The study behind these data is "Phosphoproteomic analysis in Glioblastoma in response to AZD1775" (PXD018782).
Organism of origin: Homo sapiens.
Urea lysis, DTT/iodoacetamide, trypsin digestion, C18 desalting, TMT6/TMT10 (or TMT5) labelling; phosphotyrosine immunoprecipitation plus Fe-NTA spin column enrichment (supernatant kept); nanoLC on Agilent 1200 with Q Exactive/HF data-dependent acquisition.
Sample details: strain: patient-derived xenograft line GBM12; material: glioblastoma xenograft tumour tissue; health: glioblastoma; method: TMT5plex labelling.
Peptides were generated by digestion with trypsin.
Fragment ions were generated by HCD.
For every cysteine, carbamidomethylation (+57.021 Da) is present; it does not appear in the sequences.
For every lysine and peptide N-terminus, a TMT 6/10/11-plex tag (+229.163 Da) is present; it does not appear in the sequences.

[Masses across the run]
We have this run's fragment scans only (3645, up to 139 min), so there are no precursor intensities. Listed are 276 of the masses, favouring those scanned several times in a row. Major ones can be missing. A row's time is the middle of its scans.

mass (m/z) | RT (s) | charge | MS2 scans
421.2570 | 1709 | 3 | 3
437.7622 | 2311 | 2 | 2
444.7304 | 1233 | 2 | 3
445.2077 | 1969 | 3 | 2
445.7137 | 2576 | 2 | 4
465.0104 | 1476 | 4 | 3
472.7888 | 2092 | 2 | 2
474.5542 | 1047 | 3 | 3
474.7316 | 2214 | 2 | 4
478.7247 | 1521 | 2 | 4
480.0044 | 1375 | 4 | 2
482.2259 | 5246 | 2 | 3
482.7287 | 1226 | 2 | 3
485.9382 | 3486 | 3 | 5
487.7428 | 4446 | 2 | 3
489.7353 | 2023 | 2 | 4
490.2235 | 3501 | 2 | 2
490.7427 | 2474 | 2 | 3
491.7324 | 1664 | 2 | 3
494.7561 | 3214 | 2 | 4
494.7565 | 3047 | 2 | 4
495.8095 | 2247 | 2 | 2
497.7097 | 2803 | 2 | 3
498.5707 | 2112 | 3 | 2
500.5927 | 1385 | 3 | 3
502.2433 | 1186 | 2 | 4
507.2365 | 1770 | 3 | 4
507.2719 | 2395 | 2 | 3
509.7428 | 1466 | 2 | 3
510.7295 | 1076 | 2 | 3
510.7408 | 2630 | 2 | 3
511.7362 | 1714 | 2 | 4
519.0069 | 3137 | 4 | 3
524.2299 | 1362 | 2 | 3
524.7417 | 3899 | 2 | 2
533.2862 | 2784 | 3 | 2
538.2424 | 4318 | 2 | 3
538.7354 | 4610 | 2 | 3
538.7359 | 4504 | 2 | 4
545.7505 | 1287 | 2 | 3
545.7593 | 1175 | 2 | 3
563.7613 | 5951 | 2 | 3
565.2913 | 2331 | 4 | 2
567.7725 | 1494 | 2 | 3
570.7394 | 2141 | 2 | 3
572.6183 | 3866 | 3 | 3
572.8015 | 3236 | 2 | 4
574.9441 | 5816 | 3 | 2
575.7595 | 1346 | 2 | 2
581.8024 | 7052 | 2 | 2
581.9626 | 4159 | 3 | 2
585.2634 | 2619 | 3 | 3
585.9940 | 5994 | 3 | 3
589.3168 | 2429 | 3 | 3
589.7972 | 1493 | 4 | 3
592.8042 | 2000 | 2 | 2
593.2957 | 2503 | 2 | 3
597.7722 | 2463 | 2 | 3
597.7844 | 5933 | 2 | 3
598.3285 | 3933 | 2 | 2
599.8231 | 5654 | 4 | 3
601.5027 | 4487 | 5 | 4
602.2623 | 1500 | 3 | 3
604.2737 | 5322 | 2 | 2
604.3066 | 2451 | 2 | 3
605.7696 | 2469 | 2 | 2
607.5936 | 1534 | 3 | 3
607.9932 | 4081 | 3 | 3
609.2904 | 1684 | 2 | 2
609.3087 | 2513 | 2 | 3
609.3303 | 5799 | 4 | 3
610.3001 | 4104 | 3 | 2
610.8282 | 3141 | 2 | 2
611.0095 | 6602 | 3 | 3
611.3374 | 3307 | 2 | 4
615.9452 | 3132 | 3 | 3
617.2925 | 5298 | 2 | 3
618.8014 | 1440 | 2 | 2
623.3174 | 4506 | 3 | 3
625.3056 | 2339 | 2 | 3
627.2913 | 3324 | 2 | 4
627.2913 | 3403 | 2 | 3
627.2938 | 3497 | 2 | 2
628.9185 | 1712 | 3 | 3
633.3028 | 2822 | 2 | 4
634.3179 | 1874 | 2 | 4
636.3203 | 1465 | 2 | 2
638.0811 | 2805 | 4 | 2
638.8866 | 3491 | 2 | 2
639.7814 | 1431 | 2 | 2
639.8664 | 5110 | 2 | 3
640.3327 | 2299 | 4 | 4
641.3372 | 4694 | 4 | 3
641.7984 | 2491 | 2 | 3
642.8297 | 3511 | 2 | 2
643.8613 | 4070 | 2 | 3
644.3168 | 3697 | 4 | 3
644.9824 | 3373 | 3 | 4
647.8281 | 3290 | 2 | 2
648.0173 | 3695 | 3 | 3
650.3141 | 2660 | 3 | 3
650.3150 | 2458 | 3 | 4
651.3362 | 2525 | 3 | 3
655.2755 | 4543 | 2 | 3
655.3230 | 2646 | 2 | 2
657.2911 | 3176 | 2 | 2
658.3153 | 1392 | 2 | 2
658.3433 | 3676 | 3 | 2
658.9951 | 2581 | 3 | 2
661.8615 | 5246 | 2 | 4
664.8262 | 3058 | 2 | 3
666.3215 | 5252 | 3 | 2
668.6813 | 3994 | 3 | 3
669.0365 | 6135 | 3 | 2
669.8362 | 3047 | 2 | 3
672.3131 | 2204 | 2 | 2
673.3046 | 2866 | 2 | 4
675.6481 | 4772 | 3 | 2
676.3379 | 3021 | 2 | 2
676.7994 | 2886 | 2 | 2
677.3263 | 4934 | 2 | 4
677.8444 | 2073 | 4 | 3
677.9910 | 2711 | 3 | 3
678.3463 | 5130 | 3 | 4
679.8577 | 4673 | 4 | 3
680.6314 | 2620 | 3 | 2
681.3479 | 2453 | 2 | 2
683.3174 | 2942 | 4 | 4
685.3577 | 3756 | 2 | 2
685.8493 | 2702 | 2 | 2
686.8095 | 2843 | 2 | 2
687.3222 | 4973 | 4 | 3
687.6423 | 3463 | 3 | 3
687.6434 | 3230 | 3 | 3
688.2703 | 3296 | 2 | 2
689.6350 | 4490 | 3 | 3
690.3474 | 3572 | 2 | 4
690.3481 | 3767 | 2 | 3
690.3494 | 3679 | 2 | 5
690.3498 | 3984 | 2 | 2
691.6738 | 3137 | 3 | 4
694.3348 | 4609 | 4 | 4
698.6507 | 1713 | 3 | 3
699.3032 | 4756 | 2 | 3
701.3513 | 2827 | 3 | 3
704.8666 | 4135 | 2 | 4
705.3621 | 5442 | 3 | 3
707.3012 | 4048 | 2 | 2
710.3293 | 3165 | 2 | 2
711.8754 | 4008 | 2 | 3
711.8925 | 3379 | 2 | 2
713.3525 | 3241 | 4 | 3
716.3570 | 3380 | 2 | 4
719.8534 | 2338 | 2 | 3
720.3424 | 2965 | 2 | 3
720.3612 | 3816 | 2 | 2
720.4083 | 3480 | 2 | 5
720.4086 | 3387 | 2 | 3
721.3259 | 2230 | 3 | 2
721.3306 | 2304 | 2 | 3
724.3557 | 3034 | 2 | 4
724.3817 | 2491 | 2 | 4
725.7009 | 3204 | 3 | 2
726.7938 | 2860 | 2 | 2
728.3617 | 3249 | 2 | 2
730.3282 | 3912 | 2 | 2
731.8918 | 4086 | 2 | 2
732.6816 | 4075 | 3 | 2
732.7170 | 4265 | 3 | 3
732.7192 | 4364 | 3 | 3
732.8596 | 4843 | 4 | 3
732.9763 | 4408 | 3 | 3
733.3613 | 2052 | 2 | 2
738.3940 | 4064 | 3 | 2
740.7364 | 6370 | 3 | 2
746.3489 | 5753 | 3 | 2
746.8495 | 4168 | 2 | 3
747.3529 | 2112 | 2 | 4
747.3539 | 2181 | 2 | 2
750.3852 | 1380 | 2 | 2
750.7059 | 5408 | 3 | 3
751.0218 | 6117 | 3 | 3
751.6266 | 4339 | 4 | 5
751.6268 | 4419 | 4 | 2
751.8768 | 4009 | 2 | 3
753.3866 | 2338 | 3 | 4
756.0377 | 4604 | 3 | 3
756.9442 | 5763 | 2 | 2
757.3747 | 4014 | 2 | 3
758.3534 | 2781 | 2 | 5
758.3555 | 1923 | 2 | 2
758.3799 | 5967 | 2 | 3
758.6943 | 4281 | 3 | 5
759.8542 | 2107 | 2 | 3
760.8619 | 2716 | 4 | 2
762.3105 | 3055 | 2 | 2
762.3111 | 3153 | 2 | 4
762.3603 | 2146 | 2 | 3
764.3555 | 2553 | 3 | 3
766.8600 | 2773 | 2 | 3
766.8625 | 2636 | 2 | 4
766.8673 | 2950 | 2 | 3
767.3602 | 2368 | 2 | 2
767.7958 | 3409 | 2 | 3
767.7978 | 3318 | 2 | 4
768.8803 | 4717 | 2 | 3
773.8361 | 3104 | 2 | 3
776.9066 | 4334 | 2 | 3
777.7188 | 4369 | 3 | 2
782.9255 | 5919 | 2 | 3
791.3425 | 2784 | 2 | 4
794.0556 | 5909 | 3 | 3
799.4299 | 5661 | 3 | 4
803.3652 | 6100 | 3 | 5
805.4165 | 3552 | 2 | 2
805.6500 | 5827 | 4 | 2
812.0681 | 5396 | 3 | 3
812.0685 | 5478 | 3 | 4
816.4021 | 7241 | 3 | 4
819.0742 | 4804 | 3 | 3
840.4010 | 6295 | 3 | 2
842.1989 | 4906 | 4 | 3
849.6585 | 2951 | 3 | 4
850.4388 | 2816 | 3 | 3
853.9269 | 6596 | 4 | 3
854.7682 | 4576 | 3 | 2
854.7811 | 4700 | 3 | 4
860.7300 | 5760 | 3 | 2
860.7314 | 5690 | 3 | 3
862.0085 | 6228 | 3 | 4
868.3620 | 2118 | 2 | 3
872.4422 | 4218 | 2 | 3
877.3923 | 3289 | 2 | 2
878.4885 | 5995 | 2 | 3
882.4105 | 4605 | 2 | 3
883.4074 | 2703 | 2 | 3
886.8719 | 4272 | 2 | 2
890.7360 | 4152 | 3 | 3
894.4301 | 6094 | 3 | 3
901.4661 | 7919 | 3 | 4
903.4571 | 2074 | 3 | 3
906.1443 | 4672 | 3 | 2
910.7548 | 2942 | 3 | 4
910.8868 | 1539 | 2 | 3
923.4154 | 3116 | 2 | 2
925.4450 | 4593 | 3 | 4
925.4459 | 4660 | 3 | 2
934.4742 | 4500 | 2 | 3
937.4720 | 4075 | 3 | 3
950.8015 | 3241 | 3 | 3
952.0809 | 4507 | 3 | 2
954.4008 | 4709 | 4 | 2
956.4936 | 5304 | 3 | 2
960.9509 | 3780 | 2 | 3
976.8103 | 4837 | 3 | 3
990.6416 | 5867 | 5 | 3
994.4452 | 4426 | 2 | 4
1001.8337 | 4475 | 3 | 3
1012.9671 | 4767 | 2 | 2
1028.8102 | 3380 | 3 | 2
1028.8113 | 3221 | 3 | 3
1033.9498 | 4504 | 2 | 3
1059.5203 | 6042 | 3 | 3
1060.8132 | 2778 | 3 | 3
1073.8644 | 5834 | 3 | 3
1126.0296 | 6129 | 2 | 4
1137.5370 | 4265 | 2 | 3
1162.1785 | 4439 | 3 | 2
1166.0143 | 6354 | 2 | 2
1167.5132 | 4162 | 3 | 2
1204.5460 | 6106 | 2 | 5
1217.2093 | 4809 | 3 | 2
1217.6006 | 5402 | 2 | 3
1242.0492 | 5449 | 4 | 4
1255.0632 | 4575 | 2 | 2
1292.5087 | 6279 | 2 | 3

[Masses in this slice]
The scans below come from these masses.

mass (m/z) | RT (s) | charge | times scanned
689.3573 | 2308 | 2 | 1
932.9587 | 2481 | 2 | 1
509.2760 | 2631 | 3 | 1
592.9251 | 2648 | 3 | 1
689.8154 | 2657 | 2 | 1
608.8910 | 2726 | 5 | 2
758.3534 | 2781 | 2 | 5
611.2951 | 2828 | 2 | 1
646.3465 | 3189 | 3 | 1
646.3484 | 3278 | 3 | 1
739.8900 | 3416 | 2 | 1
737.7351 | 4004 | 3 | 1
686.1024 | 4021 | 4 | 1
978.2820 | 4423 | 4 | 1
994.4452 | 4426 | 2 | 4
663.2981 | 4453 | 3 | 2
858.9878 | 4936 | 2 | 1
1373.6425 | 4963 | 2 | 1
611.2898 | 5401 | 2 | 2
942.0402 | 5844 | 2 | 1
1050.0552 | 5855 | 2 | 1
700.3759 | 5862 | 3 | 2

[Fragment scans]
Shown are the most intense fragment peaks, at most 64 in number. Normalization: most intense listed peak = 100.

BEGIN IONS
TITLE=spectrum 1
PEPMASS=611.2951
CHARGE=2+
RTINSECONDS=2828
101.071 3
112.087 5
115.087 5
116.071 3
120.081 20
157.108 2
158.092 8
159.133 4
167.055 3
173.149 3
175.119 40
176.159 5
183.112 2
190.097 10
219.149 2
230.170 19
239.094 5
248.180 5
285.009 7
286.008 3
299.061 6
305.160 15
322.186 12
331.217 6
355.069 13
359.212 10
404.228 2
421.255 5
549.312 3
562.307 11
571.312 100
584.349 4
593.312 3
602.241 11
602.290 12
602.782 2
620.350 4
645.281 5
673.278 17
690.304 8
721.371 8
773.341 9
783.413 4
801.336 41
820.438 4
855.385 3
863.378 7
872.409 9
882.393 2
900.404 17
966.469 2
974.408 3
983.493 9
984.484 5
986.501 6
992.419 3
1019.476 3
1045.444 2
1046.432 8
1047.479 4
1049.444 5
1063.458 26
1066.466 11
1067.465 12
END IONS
Marked peaks: 101.071 -> immonium Q, 112.087 -> immonium R-NH3, 120.081 -> immonium F, 157.108 -> y1-H2O, 158.092 -> y1-NH3, 175.119 -> y1, 230.170 -> whole tag, 305.160 -> y2-NH3, 322.186 -> y2, 331.217 -> a1, 359.212 -> b1, 404.228 -> y3-NH3, 421.255 -> y3, 549.312 -> y4, 562.307 -> prec-H3PO4 2+, 602.241 -> b2, 602.290 -> prec-H2O 2+, 602.782 -> prec-NH3 2+, 620.350 -> y5, 645.281 -> a3, 673.278 -> b3, 773.341 -> a4, 801.336 -> b4, 863.378 -> y6, 872.409 -> a5, 882.393 -> b5-H2O, 900.404 -> b5, 1019.476 -> a6, 1047.479 -> b6
Assignment: EY[Phospho]AQVFR - 0.99

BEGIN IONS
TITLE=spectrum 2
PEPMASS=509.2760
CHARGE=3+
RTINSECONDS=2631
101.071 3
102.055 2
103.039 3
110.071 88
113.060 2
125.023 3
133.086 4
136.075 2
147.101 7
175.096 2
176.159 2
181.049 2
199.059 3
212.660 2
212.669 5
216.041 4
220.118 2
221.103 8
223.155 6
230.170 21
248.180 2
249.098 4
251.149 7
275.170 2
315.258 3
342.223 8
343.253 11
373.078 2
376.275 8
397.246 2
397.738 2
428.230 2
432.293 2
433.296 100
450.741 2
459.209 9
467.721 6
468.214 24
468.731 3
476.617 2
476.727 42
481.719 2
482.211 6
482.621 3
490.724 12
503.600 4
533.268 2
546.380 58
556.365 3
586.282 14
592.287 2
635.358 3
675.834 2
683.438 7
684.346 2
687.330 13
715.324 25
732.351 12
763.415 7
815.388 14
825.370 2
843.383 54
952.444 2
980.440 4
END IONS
Marked peaks: 101.071 -> immonium Q, 102.055 -> immonium E, 110.071 -> immonium H, 136.075 -> immonium Y, 216.041 -> immonium Y(ph), 223.155 -> int HL-CO, 230.170 -> whole tag, 251.149 -> int HL, 315.258 -> a1, 342.223 -> y4 2+, 343.253 -> b1, 373.078 -> int Y[Phospho]E, 376.275 -> y1, 397.738 -> y5-NH3 2+, 433.296 -> y2, 476.617 -> prec-H3PO4 3+, 481.719 -> b5-H2O 2+, 482.211 -> b5-NH3 2+, 490.724 -> b5 2+, 503.600 -> prec-NH3 3+, 546.380 -> y3, 586.282 -> b2, 592.287 -> y7 2+, 683.438 -> y4, 687.330 -> a3, 715.324 -> b3, 763.415 -> prec 2+, 815.388 -> a4, 825.370 -> b4-H2O, 843.383 -> b4, 952.444 -> a5, 980.440 -> b5
Assignment: LY[Phospho]EQHLGK - 0.99

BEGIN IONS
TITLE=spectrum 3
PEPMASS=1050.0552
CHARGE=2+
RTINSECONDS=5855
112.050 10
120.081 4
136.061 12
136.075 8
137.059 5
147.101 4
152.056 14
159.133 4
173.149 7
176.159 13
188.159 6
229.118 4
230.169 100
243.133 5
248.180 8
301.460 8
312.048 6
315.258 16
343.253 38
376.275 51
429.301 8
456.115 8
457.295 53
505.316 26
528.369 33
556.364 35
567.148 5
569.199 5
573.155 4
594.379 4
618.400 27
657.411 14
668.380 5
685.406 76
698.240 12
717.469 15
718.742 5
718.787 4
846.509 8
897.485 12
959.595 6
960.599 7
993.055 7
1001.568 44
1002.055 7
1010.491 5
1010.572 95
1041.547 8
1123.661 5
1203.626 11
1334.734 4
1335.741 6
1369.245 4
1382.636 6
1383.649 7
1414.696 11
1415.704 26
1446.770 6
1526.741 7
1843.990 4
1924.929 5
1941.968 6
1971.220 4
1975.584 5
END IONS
Marked peaks: 136.075 -> immonium Y, 229.118 -> int VE, 230.169 -> whole tag, 243.133 -> int LE, 315.258 -> a1, 343.253 -> b1, 376.275 -> y1, 429.301 -> a2, 456.115 -> int PDY[Phospho], 457.295 -> b2, 505.316 -> y2, 528.369 -> a3, 556.364 -> b3, 569.199 -> int PDY[Phospho]L, 618.400 -> y3, 657.411 -> a4, 668.380 -> b4-NH3, 685.406 -> b4, 698.240 -> int PDY[Phospho]LE, 717.469 -> y4, 846.509 -> y5, 897.485 -> b6, 959.595 -> y6, 960.599 -> y6 iso1, 1041.547 -> prec-NH3 2+, 1382.636 -> b9, 1383.649 -> b9 iso1, 1414.696 -> y9
Assignment: LNVEPDY[Phospho]LEVLEK - 0.99

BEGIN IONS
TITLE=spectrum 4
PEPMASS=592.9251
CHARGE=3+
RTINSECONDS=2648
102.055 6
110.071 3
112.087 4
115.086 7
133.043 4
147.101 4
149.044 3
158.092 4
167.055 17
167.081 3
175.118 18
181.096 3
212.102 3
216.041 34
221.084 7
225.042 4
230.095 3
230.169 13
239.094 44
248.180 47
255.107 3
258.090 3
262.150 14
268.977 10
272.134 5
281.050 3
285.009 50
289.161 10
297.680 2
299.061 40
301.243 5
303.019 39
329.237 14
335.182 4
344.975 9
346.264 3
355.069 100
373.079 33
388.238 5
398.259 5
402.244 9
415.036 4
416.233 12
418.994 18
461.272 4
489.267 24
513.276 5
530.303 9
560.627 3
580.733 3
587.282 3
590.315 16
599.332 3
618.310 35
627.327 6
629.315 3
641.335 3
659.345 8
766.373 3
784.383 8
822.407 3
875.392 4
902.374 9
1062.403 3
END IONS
Marked peaks: 102.055 -> immonium E, 112.087 -> immonium R-NH3, 133.043 -> immonium C(cam), 158.092 -> y1-NH3, 175.118 -> y1, 216.041 -> immonium Y(ph), 230.169 -> whole tag, 272.134 -> y2-NH3, 289.161 -> y2, 301.243 -> a1, 329.237 -> b1, 402.244 -> y3, 461.272 -> a2, 489.267 -> b2, 513.276 -> y4-NH3, 530.303 -> y4, 590.315 -> a3, 618.310 -> b3, 641.335 -> y5-H2O, 659.345 -> y5, 875.392 -> b5, 902.374 -> y6, 1062.403 -> y7
Assignment: VCEPCY[Phospho]EQLNR - 0.99

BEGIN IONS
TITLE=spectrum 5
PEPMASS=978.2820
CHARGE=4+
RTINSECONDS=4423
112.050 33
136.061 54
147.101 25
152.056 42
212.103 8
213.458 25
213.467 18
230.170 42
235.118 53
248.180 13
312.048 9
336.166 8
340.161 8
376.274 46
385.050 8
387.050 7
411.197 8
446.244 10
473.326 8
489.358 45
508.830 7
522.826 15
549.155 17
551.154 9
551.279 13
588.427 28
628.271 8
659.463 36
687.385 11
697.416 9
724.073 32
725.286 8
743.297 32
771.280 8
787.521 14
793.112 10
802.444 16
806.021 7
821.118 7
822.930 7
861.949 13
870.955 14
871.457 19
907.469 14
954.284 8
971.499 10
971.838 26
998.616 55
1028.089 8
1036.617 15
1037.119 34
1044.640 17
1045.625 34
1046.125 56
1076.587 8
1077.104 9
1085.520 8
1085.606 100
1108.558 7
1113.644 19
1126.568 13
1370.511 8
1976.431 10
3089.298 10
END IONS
Marked peaks: 230.170 -> whole tag, 336.166 -> int PHT, 340.161 -> int PNQ, 376.274 -> y1, 411.197 -> int PNQA, 446.244 -> b2, 489.358 -> y2, 522.826 -> b5 2+, 588.427 -> y3, 628.271 -> int PHTYE, 659.463 -> y4, 687.385 -> b4, 724.073 -> b12 3+, 743.297 -> int PHTYED, 787.521 -> y5, 861.949 -> y13-H2O 2+, 870.955 -> y13 2+, 871.457 -> y13 2+ iso1, 971.499 -> b18 3+, 971.838 -> b18 3+ iso1, 998.616 -> y7, 1028.089 -> b11 2+, 1044.640 -> b5, 1085.606 -> b12 2+, 1113.644 -> y8
Assignment: SEQLKPLKTY[Phospho]VDPHTYEDPNQAVLK - 0.65; SEQLKPLKT[Phospho]YVDPHTYEDPNQAVLK - 0.35

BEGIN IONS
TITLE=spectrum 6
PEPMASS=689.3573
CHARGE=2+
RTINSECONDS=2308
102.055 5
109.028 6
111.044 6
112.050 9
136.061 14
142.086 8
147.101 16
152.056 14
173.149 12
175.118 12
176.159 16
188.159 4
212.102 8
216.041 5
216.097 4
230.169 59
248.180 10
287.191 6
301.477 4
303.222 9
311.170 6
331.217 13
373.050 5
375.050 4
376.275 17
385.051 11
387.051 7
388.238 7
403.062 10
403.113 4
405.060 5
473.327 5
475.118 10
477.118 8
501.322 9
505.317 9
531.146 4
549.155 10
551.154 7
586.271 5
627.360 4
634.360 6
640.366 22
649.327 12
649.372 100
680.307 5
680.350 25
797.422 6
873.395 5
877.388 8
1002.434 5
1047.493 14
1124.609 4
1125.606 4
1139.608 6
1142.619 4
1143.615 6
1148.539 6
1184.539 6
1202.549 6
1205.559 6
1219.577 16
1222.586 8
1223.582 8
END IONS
Marked peaks: 102.055 -> immonium E, 216.041 -> immonium Y(ph), 230.169 -> whole tag, 303.222 -> a1, 331.217 -> b1, 376.275 -> y1, 388.238 -> b2, 473.327 -> a3, 501.322 -> b3, 505.317 -> y2, 634.360 -> y3, 640.366 -> prec-H3PO4 2+, 680.350 -> prec-H2O 2+, 873.395 -> b5, 877.388 -> y4, 1002.434 -> b6, 1047.493 -> y6
Assignment: TGIY[Phospho]EEK - 0.99

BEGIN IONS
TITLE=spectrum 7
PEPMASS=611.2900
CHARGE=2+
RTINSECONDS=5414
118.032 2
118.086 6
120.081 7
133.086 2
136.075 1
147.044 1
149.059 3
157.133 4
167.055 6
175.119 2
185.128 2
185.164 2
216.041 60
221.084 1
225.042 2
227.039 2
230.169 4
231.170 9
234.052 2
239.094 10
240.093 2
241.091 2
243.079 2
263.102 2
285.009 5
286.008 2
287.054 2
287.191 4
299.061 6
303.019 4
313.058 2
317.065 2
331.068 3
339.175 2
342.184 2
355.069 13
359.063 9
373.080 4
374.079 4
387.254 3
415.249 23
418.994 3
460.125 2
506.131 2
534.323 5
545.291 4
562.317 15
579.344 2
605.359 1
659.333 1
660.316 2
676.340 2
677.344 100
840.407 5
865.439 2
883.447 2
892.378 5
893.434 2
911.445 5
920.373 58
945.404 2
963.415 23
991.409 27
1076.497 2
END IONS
Marked peaks: 118.086 -> y1, 120.081 -> immonium F, 136.075 -> immonium Y, 157.133 -> int AL-CO, 185.128 -> int AL, 216.041 -> immonium Y(ph), 230.169 -> whole tag, 231.170 -> y2, 263.102 -> int FD, 287.191 -> b1, 331.068 -> int DY[Phospho]-CO, 359.063 -> int DY[Phospho], 387.254 -> a2, 415.249 -> b2, 506.131 -> int FDY[Phospho], 534.323 -> a3, 545.291 -> b3-NH3, 562.317 -> b3, 659.333 -> b4-H2O, 660.316 -> b4-NH3, 677.344 -> b4, 892.378 -> a5, 920.373 -> b5, 963.415 -> a6, 991.409 -> b6
Assignment: GQFDY[Phospho]ALV - 0.99

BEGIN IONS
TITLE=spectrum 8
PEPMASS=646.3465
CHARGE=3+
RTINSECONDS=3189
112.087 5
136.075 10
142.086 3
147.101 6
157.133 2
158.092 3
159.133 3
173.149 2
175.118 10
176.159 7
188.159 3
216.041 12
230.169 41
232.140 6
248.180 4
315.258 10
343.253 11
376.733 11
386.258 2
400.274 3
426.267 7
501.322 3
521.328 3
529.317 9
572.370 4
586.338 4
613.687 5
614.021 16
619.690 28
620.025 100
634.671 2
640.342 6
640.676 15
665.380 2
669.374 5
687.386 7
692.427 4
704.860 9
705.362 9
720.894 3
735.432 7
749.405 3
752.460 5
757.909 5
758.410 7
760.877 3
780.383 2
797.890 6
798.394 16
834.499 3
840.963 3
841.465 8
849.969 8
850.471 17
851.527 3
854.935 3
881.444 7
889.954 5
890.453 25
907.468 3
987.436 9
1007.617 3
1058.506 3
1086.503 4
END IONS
Marked peaks: 112.087 -> immonium R-NH3, 136.075 -> immonium Y, 158.092 -> y1-NH3, 175.118 -> y1, 216.041 -> immonium Y(ph), 230.169 -> whole tag, 232.140 -> y2, 315.258 -> a1, 343.253 -> b1, 376.733 -> y4 2+, 400.274 -> b2, 426.267 -> y5 2+, 501.322 -> a3, 529.317 -> b3, 572.370 -> y3-NH3, 586.338 -> b4, 613.687 -> prec-H3PO4 3+, 640.342 -> prec-H2O 3+, 640.676 -> prec-NH3 3+, 669.374 -> b5-H2O, 687.386 -> b5, 704.860 -> y10 2+, 705.362 -> y10 2+ iso1, 735.432 -> y4-NH3, 752.460 -> y4, 797.890 -> y12 2+, 834.499 -> y5-NH3, 851.527 -> y5, 987.436 -> b7, 1007.617 -> y7, 1058.506 -> a8, 1086.503 -> b8
Assignment: IGEGTY[Phospho]GVVYKGR - 0.99

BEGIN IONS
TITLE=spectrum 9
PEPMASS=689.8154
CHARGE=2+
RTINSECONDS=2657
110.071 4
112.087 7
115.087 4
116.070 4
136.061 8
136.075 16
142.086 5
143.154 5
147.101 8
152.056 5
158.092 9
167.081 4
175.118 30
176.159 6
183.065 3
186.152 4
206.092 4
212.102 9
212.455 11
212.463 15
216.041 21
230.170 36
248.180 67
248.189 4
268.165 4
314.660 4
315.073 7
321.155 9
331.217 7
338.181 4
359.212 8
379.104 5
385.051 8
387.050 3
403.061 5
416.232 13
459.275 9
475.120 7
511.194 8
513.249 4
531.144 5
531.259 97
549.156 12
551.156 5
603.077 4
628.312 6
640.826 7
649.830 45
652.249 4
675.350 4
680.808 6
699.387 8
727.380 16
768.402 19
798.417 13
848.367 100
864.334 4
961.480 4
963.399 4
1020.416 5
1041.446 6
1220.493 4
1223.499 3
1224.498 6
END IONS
Marked peaks: 112.087 -> immonium R-NH3, 136.075 -> immonium Y, 158.092 -> y1-NH3, 175.118 -> y1, 216.041 -> immonium Y(ph), 230.170 -> whole tag, 268.165 -> int PVA, 315.073 -> int AY[Phospho], 321.155 -> y2-NH3, 331.217 -> a1, 338.181 -> y2, 359.212 -> b1, 416.232 -> b2, 511.194 -> int PVAY[Phospho], 513.249 -> b3-H2O, 531.259 -> b3, 628.312 -> b4, 640.826 -> prec-H3PO4 2+, 652.249 -> y4, 680.808 -> prec-H2O 2+, 699.387 -> a5, 727.380 -> b5, 798.417 -> b6, 848.367 -> y6, 963.399 -> y7, 1020.416 -> y8, 1041.446 -> b7
Assignment: EGDPVAY[Phospho]YR - 0.99

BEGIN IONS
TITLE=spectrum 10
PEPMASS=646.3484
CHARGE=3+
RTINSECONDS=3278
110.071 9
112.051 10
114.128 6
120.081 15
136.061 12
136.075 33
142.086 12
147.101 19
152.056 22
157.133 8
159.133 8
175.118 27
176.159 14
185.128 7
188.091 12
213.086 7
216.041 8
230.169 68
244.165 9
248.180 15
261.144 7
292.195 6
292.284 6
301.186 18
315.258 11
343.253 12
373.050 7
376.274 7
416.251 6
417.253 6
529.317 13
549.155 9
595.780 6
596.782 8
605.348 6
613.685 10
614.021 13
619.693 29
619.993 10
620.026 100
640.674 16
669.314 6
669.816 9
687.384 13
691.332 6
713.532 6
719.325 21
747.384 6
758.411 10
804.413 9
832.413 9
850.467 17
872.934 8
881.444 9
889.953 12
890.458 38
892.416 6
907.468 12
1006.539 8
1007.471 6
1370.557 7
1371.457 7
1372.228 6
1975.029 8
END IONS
The same precursor as scan 8. A modification may sit on another residue here, which would move the fragments between the two sites. Shared peaks include that scan's b1, b3, b5 and y1.
Marked peaks: 136.075 -> immonium Y, 175.118 -> y1, 216.041 -> immonium Y(ph), 230.169 -> whole tag, 315.258 -> a1, 343.253 -> b1, 529.317 -> b3, 613.685 -> prec-H3PO4 3+, 614.021 -> prec-H3PO4 3+ iso1, 640.674 -> prec-NH3 3+, 687.384 -> b5, 907.468 -> b7, 1006.539 -> b8
Assignment: IGEGTYGVVY[Phospho]KGR - 0.99

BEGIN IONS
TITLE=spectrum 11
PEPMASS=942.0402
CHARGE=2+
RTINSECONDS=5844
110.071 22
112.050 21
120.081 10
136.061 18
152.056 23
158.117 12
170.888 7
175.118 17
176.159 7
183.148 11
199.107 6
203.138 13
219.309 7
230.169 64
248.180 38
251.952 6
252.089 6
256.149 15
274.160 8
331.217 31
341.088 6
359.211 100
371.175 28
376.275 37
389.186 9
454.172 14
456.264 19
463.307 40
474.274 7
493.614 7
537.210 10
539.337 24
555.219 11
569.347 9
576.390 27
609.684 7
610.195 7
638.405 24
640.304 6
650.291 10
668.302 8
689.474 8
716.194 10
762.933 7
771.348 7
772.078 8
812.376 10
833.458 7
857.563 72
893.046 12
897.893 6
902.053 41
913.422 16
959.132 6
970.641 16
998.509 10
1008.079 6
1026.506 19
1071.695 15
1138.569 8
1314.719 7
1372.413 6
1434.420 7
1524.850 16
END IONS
Marked peaks: 230.169 -> whole tag, 331.217 -> a1, 359.211 -> b1, 376.275 -> y1, 454.172 -> int PIY[Phospho], 456.264 -> b2, 463.307 -> y2, 555.219 -> int PIY[Phospho]T, 569.347 -> b3, 576.390 -> y3, 668.302 -> int PIY[Phospho]TL, 689.474 -> y4, 762.933 -> y11 2+, 812.376 -> b4, 857.563 -> y6, 893.046 -> prec-H3PO4 2+, 913.422 -> b5, 970.641 -> y7, 998.509 -> a6, 1026.506 -> b6, 1071.695 -> y8, 1314.719 -> y9, 1524.850 -> y11
Assignment: EPIY[Phospho]TLPAIISK - 0.99

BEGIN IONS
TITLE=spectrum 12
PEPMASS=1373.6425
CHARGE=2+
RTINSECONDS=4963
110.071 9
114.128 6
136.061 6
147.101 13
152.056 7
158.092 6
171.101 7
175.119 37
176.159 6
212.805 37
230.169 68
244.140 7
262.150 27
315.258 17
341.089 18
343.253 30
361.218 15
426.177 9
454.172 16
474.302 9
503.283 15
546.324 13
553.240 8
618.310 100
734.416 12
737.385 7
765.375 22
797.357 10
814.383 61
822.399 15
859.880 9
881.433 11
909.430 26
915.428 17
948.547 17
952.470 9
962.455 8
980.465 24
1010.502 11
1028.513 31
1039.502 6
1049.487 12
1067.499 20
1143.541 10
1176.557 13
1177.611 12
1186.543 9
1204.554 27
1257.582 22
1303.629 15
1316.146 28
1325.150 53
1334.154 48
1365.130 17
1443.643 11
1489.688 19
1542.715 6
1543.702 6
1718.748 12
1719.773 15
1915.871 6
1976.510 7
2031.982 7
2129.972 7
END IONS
Marked peaks: 110.071 -> immonium H, 158.092 -> y1-NH3, 175.119 -> y1, 230.169 -> whole tag, 244.140 -> y2-H2O, 262.150 -> y2, 315.258 -> a1, 341.089 -> int PY[Phospho], 343.253 -> b1, 361.218 -> y3, 454.172 -> int PY[Phospho]L, 474.302 -> y4, 503.283 -> b2, 553.240 -> int PY[Phospho]LV, 618.310 -> b3, 737.385 -> a4, 765.375 -> b4, 797.357 -> y6-NH3, 814.383 -> y6, 822.399 -> b5, 859.880 -> b14 2+, 881.433 -> a6, 909.430 -> b6, 915.428 -> y7, 952.470 -> a7, 962.455 -> b7-H2O, 980.465 -> b7, 1010.502 -> y8-H2O, 1028.513 -> y8, 1039.502 -> a8, 1049.487 -> b8-H2O, 1067.499 -> b8, 1143.541 -> y9, 1176.557 -> a9, 1186.543 -> b9-H2O, 1204.554 -> b9, 1257.582 -> y10, 1303.629 -> b10, 1365.130 -> prec-NH3 2+, 1443.643 -> y12, 1489.688 -> b12, 1542.715 -> y13, 1718.748 -> b14, 1915.871 -> b16-NH3
Assignment: LCDFGSASHVADNDITPY[Phospho]LVSR - 0.99

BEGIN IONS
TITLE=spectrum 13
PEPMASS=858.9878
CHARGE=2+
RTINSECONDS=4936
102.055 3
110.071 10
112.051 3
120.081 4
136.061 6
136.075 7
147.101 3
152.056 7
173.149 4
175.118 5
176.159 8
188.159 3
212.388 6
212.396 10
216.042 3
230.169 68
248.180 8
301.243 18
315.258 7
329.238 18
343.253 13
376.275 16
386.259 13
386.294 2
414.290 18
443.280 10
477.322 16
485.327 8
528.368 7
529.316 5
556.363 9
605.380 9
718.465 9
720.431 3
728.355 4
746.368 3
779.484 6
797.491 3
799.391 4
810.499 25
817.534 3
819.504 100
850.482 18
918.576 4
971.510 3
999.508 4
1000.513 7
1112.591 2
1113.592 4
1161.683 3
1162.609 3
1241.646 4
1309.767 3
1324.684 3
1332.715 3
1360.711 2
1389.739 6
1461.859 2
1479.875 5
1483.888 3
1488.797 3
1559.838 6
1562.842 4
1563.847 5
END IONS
Marked peaks: 136.075 -> immonium Y, 216.042 -> immonium Y(ph), 230.169 -> whole tag, 301.243 -> a1, 329.238 -> b1, 376.275 -> y1, 386.259 -> b2, 443.280 -> b3, 477.322 -> y2, 528.368 -> a4, 556.363 -> b4, 605.380 -> y3, 718.465 -> y4, 799.391 -> b5, 817.534 -> y5, 918.576 -> y6, 971.510 -> a7, 999.508 -> b7, 1112.591 -> b8
Assignment: VGGIY[Phospho]TVLQTK - 0.50; VGGIY[Phospho]TVIQTK - 0.50

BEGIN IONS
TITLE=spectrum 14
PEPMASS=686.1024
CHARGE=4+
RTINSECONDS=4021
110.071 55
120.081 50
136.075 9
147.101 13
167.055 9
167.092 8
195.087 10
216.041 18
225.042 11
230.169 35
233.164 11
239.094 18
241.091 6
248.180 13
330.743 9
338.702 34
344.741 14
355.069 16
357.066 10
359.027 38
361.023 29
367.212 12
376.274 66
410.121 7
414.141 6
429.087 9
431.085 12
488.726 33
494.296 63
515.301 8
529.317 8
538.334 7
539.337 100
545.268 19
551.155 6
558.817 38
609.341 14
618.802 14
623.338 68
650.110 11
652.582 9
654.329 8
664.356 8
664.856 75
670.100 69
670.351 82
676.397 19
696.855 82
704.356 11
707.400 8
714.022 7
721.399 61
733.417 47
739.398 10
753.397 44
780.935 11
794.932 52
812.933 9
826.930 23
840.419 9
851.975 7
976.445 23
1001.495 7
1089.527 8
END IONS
Marked peaks: 110.071 -> immonium H, 120.081 -> immonium F, 136.075 -> immonium Y, 167.092 -> int GH-CO, 195.087 -> int GH, 216.041 -> immonium Y(ph), 230.169 -> whole tag, 338.702 -> y3 2+, 344.741 -> b2 2+, 367.212 -> y4 2+, 376.274 -> y1, 414.141 -> int IY[Phospho]G, 488.726 -> y5 2+, 494.296 -> b5 2+, 539.337 -> y2, 545.268 -> y6 2+, 558.817 -> b6 2+, 618.802 -> y7 2+, 623.338 -> b7 2+, 670.100 -> prec-CH4SO 4+, 670.351 -> prec-CH4SO 4+ iso1, 676.397 -> y3, 696.855 -> b8 2+, 733.417 -> y4, 753.397 -> b9 2+, 826.930 -> b10 2+, 976.445 -> y5, 1089.527 -> y6
Assignment: TKPSDEEM[Oxidation]LFIY[Phospho]GHYK - 0.99

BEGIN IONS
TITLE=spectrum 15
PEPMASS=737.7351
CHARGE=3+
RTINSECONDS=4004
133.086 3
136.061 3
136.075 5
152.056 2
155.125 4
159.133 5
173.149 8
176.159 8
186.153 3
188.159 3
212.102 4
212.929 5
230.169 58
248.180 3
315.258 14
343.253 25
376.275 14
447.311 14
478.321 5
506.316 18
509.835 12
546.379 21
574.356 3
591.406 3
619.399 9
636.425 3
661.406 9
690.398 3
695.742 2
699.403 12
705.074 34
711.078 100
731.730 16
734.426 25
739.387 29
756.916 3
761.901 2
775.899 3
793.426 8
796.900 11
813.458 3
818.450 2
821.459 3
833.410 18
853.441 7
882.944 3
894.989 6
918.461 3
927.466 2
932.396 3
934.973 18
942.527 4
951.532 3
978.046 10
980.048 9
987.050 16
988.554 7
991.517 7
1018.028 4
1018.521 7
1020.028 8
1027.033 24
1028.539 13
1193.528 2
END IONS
Marked peaks: 136.075 -> immonium Y, 230.169 -> whole tag, 315.258 -> a1, 343.253 -> b1, 376.275 -> y1, 447.311 -> y2, 478.321 -> a2, 506.316 -> b2, 509.835 -> y5 2+, 546.379 -> y3, 574.356 -> y6 2+, 591.406 -> a3, 619.399 -> b3, 661.406 -> y4, 705.074 -> prec-H3PO4 3+, 731.730 -> prec-H2O 3+, 734.426 -> b4, 739.387 -> y8 2+, 775.899 -> b8 2+, 796.900 -> y9 2+, 821.459 -> b5, 833.410 -> b9 2+, 853.441 -> y10 2+, 882.944 -> b10 2+, 918.461 -> b11 2+, 934.973 -> y11 2+, 1193.528 -> b7
Assignment: LYIDSY[Phospho]EKDVAK - 0.99

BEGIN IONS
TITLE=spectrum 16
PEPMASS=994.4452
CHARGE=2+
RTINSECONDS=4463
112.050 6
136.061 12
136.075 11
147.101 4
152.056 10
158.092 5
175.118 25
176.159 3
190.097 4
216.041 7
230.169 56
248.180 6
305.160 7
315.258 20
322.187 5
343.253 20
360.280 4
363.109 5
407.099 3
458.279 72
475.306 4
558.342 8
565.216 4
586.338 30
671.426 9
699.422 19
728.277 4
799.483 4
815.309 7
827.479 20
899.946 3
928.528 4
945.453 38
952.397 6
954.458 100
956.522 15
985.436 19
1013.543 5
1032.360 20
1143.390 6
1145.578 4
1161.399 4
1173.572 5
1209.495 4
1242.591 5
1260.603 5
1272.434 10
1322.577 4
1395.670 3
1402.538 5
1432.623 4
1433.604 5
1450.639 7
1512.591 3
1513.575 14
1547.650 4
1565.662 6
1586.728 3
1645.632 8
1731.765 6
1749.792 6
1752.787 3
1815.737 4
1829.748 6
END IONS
Marked peaks: 136.075 -> immonium Y, 158.092 -> y1-NH3, 175.118 -> y1, 216.041 -> immonium Y(ph), 230.169 -> whole tag, 305.160 -> y2-NH3, 315.258 -> a1, 322.187 -> y2, 343.253 -> b1, 407.099 -> int YY[Phospho], 458.279 -> b2, 558.342 -> a3, 565.216 -> y3, 586.338 -> b3, 671.426 -> a4, 699.422 -> b4, 728.277 -> y4, 799.483 -> a5, 815.309 -> y5, 827.479 -> b5, 928.528 -> a6, 945.453 -> prec-H3PO4 2+, 956.522 -> b6, 985.436 -> prec-H2O 2+, 1013.543 -> b7, 1032.360 -> y7, 1143.390 -> y8-H2O, 1145.578 -> a8, 1161.399 -> y8, 1173.572 -> b8, 1242.591 -> b9-H2O, 1260.603 -> b9, 1272.434 -> y9-NH3, 1402.538 -> y10, 1512.591 -> y11-H2O, 1513.575 -> y11-NH3, 1645.632 -> y12
Assignment: IDQLQEGCSYY[Phospho]FR - 0.95

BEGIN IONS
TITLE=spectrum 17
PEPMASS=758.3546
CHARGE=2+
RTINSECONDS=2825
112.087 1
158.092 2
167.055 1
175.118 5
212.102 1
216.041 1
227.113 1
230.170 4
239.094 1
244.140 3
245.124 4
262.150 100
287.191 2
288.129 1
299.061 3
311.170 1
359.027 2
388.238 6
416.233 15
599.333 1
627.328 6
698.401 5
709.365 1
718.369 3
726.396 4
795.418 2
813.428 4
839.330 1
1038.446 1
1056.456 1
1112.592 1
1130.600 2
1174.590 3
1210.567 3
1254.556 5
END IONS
Marked peaks: nothing assigned
Assignment: unknown

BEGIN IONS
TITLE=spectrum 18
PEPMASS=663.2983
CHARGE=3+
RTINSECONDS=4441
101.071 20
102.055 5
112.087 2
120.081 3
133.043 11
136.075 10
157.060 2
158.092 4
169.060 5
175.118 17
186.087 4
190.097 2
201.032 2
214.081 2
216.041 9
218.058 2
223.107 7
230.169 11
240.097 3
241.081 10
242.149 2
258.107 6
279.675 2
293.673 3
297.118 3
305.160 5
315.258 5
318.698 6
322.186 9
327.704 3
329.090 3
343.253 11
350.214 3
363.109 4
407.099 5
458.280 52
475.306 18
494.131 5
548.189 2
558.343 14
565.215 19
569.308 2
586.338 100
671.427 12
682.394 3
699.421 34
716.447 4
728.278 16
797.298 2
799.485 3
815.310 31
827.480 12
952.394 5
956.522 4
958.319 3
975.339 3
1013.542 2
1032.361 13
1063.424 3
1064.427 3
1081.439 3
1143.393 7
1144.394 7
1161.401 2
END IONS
Same neutral mass as scan 16, in a different charge state and at about the same time. Recurring here: that scan's b7, y1, y2, y3, y4, y5, y7 and y8.
Marked peaks: 101.071 -> immonium Q, 102.055 -> immonium E, 112.087 -> immonium R-NH3, 120.081 -> immonium F, 133.043 -> immonium C(cam), 136.075 -> immonium Y, 158.092 -> y1-NH3, 175.118 -> y1, 216.041 -> immonium Y(ph), 218.058 -> int GC, 230.169 -> whole tag, 240.097 -> int QE-H2O, 242.149 -> int QL, 258.107 -> int QE, 305.160 -> y2-NH3, 315.258 -> a1, 322.186 -> y2, 343.253 -> b1, 407.099 -> int YY[Phospho], 458.280 -> b2, 494.131 -> int SYY[Phospho], 548.189 -> y3-NH3, 558.343 -> a3, 565.215 -> y3, 569.308 -> b3-NH3, 586.338 -> b3, 671.427 -> a4, 682.394 -> b4-NH3, 699.421 -> b4, 728.278 -> y4, 797.298 -> y5-H2O, 799.485 -> a5, 815.310 -> y5, 827.480 -> b5, 956.522 -> b6, 958.319 -> y6-NH3, 975.339 -> y6, 1013.542 -> b7, 1032.361 -> y7, 1143.393 -> y8-H2O, 1144.394 -> y8-H2O iso1, 1161.401 -> y8
Assignment: IDQLQEGCSYY[Phospho]FR - 0.98

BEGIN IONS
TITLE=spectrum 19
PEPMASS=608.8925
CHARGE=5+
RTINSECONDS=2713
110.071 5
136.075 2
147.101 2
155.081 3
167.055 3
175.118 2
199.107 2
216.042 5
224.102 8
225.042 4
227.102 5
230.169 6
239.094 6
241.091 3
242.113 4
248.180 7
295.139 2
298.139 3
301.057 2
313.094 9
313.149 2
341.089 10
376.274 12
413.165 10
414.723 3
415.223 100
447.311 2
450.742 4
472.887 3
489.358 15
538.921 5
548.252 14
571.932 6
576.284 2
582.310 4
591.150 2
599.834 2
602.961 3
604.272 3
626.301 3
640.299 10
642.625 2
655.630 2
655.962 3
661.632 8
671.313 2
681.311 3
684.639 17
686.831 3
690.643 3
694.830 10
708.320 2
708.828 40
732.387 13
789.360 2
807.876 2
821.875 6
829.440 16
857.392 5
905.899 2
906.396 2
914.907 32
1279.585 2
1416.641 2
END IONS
Marked peaks: 110.071 -> immonium H, 136.075 -> immonium Y, 155.081 -> int PG, 199.107 -> int PE-CO, 216.042 -> immonium Y(ph), 224.102 -> int PGS-H2O, 227.102 -> int PE, 230.169 -> whole tag, 242.113 -> int PGS, 298.139 -> int PEA, 313.094 -> int PY[Phospho]-CO, 313.149 -> int PGSA, 341.089 -> int PY[Phospho], 376.274 -> y1, 413.165 -> int PEAD, 415.223 -> y4 2+, 450.742 -> y5 2+, 472.887 -> b9 3+, 489.358 -> y2, 548.252 -> b11 3+, 571.932 -> b12 3+, 640.299 -> b8 2+, 642.625 -> b14 3+, 661.632 -> b15 3+, 690.643 -> b16 3+, 708.828 -> b9 2+, 732.387 -> y3, 821.875 -> b11 2+, 829.440 -> y4, 857.392 -> b12 2+, 905.899 -> b13-H2O 2+, 906.396 -> b13-NH3 2+, 914.907 -> b13 2+, 1279.585 -> b8, 1416.641 -> b9
Assignment: YCRPESQEHPEADPGSAAPY[Phospho]LK - 0.99

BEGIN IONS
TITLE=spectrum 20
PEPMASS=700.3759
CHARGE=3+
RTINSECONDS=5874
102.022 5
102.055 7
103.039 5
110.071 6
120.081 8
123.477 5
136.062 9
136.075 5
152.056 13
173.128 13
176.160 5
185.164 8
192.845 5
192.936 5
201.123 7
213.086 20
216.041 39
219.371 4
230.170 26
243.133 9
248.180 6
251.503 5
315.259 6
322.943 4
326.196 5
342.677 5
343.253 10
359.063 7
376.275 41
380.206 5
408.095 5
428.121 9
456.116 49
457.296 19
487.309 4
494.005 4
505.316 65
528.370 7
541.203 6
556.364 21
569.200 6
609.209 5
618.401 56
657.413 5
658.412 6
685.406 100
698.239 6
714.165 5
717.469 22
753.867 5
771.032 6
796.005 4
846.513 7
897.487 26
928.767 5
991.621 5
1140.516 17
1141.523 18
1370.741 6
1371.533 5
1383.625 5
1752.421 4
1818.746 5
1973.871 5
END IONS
The same neutral mass as scan 3, in a different charge state and at about the same time. Shared peaks include that scan's b3, b4, b6, y1, y2, y3, y4 and y5.
Marked peaks: 102.055 -> immonium E, 136.075 -> immonium Y, 213.086 -> int PD, 216.041 -> immonium Y(ph), 230.170 -> whole tag, 243.133 -> int LE, 315.259 -> a1, 343.253 -> b1, 359.063 -> int DY[Phospho], 376.275 -> y1, 456.116 -> int PDY[Phospho], 457.296 -> b2, 487.309 -> y2-H2O, 505.316 -> y2, 528.370 -> a3, 556.364 -> b3, 569.200 -> int PDY[Phospho]L, 618.401 -> y3, 657.413 -> a4, 685.406 -> b4, 698.239 -> int PDY[Phospho]LE, 717.469 -> y4, 846.513 -> y5, 897.487 -> b6, 1140.516 -> b7, 1141.523 -> b7 iso1
Assignment: LNVEPDY[Phospho]LEVLEK - 0.99

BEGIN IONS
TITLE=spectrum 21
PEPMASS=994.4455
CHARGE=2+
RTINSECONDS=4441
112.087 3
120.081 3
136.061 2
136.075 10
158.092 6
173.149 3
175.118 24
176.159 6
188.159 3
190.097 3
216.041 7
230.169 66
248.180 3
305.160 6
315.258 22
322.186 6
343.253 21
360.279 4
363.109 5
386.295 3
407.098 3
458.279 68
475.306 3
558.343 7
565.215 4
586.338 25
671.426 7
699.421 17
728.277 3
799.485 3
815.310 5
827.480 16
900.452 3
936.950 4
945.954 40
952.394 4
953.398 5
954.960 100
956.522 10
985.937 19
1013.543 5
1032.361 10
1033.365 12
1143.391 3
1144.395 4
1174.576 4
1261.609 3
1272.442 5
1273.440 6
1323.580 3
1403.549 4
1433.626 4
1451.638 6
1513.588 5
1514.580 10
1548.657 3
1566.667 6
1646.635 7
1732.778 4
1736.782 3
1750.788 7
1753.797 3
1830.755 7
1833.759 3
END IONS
The same precursor as scan 16 and at about the same time. Recurring here: that scan's b6, b7, y1, y2, y3, y4, y5 and y7.
Marked peaks: 112.087 -> immonium R-NH3, 120.081 -> immonium F, 136.075 -> immonium Y, 158.092 -> y1-NH3, 175.118 -> y1, 216.041 -> immonium Y(ph), 230.169 -> whole tag, 305.160 -> y2-NH3, 315.258 -> a1, 322.186 -> y2, 343.253 -> b1, 407.098 -> int YY[Phospho], 458.279 -> b2, 558.343 -> a3, 565.215 -> y3, 586.338 -> b3, 671.426 -> a4, 699.421 -> b4, 728.277 -> y4, 799.485 -> a5, 815.310 -> y5, 827.480 -> b5, 956.522 -> b6, 985.937 -> prec-NH3 2+, 1013.543 -> b7, 1032.361 -> y7, 1033.365 -> y7 iso1, 1143.391 -> y8-H2O, 1144.395 -> y8-H2O iso1, 1272.442 -> y9-NH3, 1273.440 -> y9-NH3 iso1, 1513.588 -> y11-NH3
Assignment: IDQLQEGCSYY[Phospho]FR - 0.95

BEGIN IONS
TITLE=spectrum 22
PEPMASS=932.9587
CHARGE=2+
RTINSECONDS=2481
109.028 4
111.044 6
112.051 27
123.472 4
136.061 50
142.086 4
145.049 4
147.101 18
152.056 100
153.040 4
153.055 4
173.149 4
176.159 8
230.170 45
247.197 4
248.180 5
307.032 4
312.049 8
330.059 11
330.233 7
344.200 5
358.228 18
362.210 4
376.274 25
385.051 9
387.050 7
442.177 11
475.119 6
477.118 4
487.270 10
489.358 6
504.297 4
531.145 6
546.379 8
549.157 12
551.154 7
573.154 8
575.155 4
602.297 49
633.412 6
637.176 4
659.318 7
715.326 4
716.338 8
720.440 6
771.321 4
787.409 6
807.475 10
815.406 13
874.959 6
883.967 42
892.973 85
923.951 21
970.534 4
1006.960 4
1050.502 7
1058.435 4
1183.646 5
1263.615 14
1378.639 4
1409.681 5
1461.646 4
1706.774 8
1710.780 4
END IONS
Marked peaks: 230.170 -> whole tag, 330.233 -> a1, 358.228 -> b1, 376.274 -> y1, 487.270 -> b2, 489.358 -> y2, 546.379 -> y3, 602.297 -> b3, 633.412 -> y4, 659.318 -> b4, 716.338 -> b5, 720.440 -> y5, 787.409 -> a6, 807.475 -> y6, 815.406 -> b6, 883.967 -> prec-H3PO4 2+, 923.951 -> prec-H2O 2+, 1050.502 -> y7, 1058.435 -> b7, 1263.615 -> y10, 1378.639 -> y11
Assignment: QEDGGVY[Phospho]SSSGLK - 0.99

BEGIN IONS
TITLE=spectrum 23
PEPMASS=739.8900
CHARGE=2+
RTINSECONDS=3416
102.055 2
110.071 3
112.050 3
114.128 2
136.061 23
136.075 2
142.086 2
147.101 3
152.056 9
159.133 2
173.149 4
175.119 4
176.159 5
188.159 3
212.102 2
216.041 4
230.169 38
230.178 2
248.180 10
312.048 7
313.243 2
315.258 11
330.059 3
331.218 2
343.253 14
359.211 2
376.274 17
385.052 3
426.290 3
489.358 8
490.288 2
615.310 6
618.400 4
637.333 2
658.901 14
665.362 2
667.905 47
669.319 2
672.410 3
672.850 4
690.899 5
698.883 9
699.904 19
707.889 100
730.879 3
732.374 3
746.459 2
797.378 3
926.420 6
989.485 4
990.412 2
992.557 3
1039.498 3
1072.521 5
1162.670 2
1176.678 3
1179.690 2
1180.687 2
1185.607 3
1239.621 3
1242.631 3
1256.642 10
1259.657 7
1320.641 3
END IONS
Marked peaks: 102.055 -> immonium E, 136.075 -> immonium Y, 216.041 -> immonium Y(ph), 230.169 -> whole tag, 315.258 -> a1, 343.253 -> b1, 376.274 -> y1, 426.290 -> b2-CH4SO, 489.358 -> y2, 490.288 -> b2, 618.400 -> y3, 669.319 -> b3-CH4SO, 690.899 -> prec-H3PO4 2+, 707.889 -> prec-CH4SO 2+, 730.879 -> prec-H2O 2+, 746.459 -> y4, 797.378 -> b4-CH4SO, 926.420 -> b5-CH4SO, 989.485 -> y5, 990.412 -> b5, 1039.498 -> b6-CH4SO, 1072.521 -> y6-CH4SO
Assignment: LM[Oxidation]Y[Phospho]QELK - 0.99

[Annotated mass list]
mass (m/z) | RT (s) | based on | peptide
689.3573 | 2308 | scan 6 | TGIY[Phospho]EEK
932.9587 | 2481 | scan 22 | QEDGGVY[Phospho]SSSGLK
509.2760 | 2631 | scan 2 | LY[Phospho]EQHLGK
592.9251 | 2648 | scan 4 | VCEPCY[Phospho]EQLNR
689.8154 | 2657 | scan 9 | EGDPVAY[Phospho]YR
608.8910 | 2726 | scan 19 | YCRPESQEHPEADPGSAAPY[Phospho]LK
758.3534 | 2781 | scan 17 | unknown
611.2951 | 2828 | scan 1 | EY[Phospho]AQVFR
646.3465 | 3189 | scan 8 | IGEGTY[Phospho]GVVYKGR
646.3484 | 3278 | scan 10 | IGEGTYGVVY[Phospho]KGR
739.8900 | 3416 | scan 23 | LM[Oxidation]Y[Phospho]QELK
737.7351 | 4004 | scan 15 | LYIDSY[Phospho]EKDVAK
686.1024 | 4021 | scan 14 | TKPSDEEM[Oxidation]LFIY[Phospho]GHYK
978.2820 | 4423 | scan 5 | SEQLKPLKTY[Phospho]VDPHTYEDPNQAVLK (site uncertain)
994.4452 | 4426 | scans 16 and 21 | IDQLQEGCSYY[Phospho]FR
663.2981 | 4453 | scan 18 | IDQLQEGCSYY[Phospho]FR
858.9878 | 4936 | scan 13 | VGGIY[Phospho]TVLQTK (I or L uncertain)
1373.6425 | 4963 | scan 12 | LCDFGSASHVADNDITPY[Phospho]LVSR
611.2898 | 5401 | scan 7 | GQFDY[Phospho]ALV
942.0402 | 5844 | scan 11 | EPIY[Phospho]TLPAIISK
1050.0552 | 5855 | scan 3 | LNVEPDY[Phospho]LEVLEK
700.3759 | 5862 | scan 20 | LNVEPDY[Phospho]LEVLEK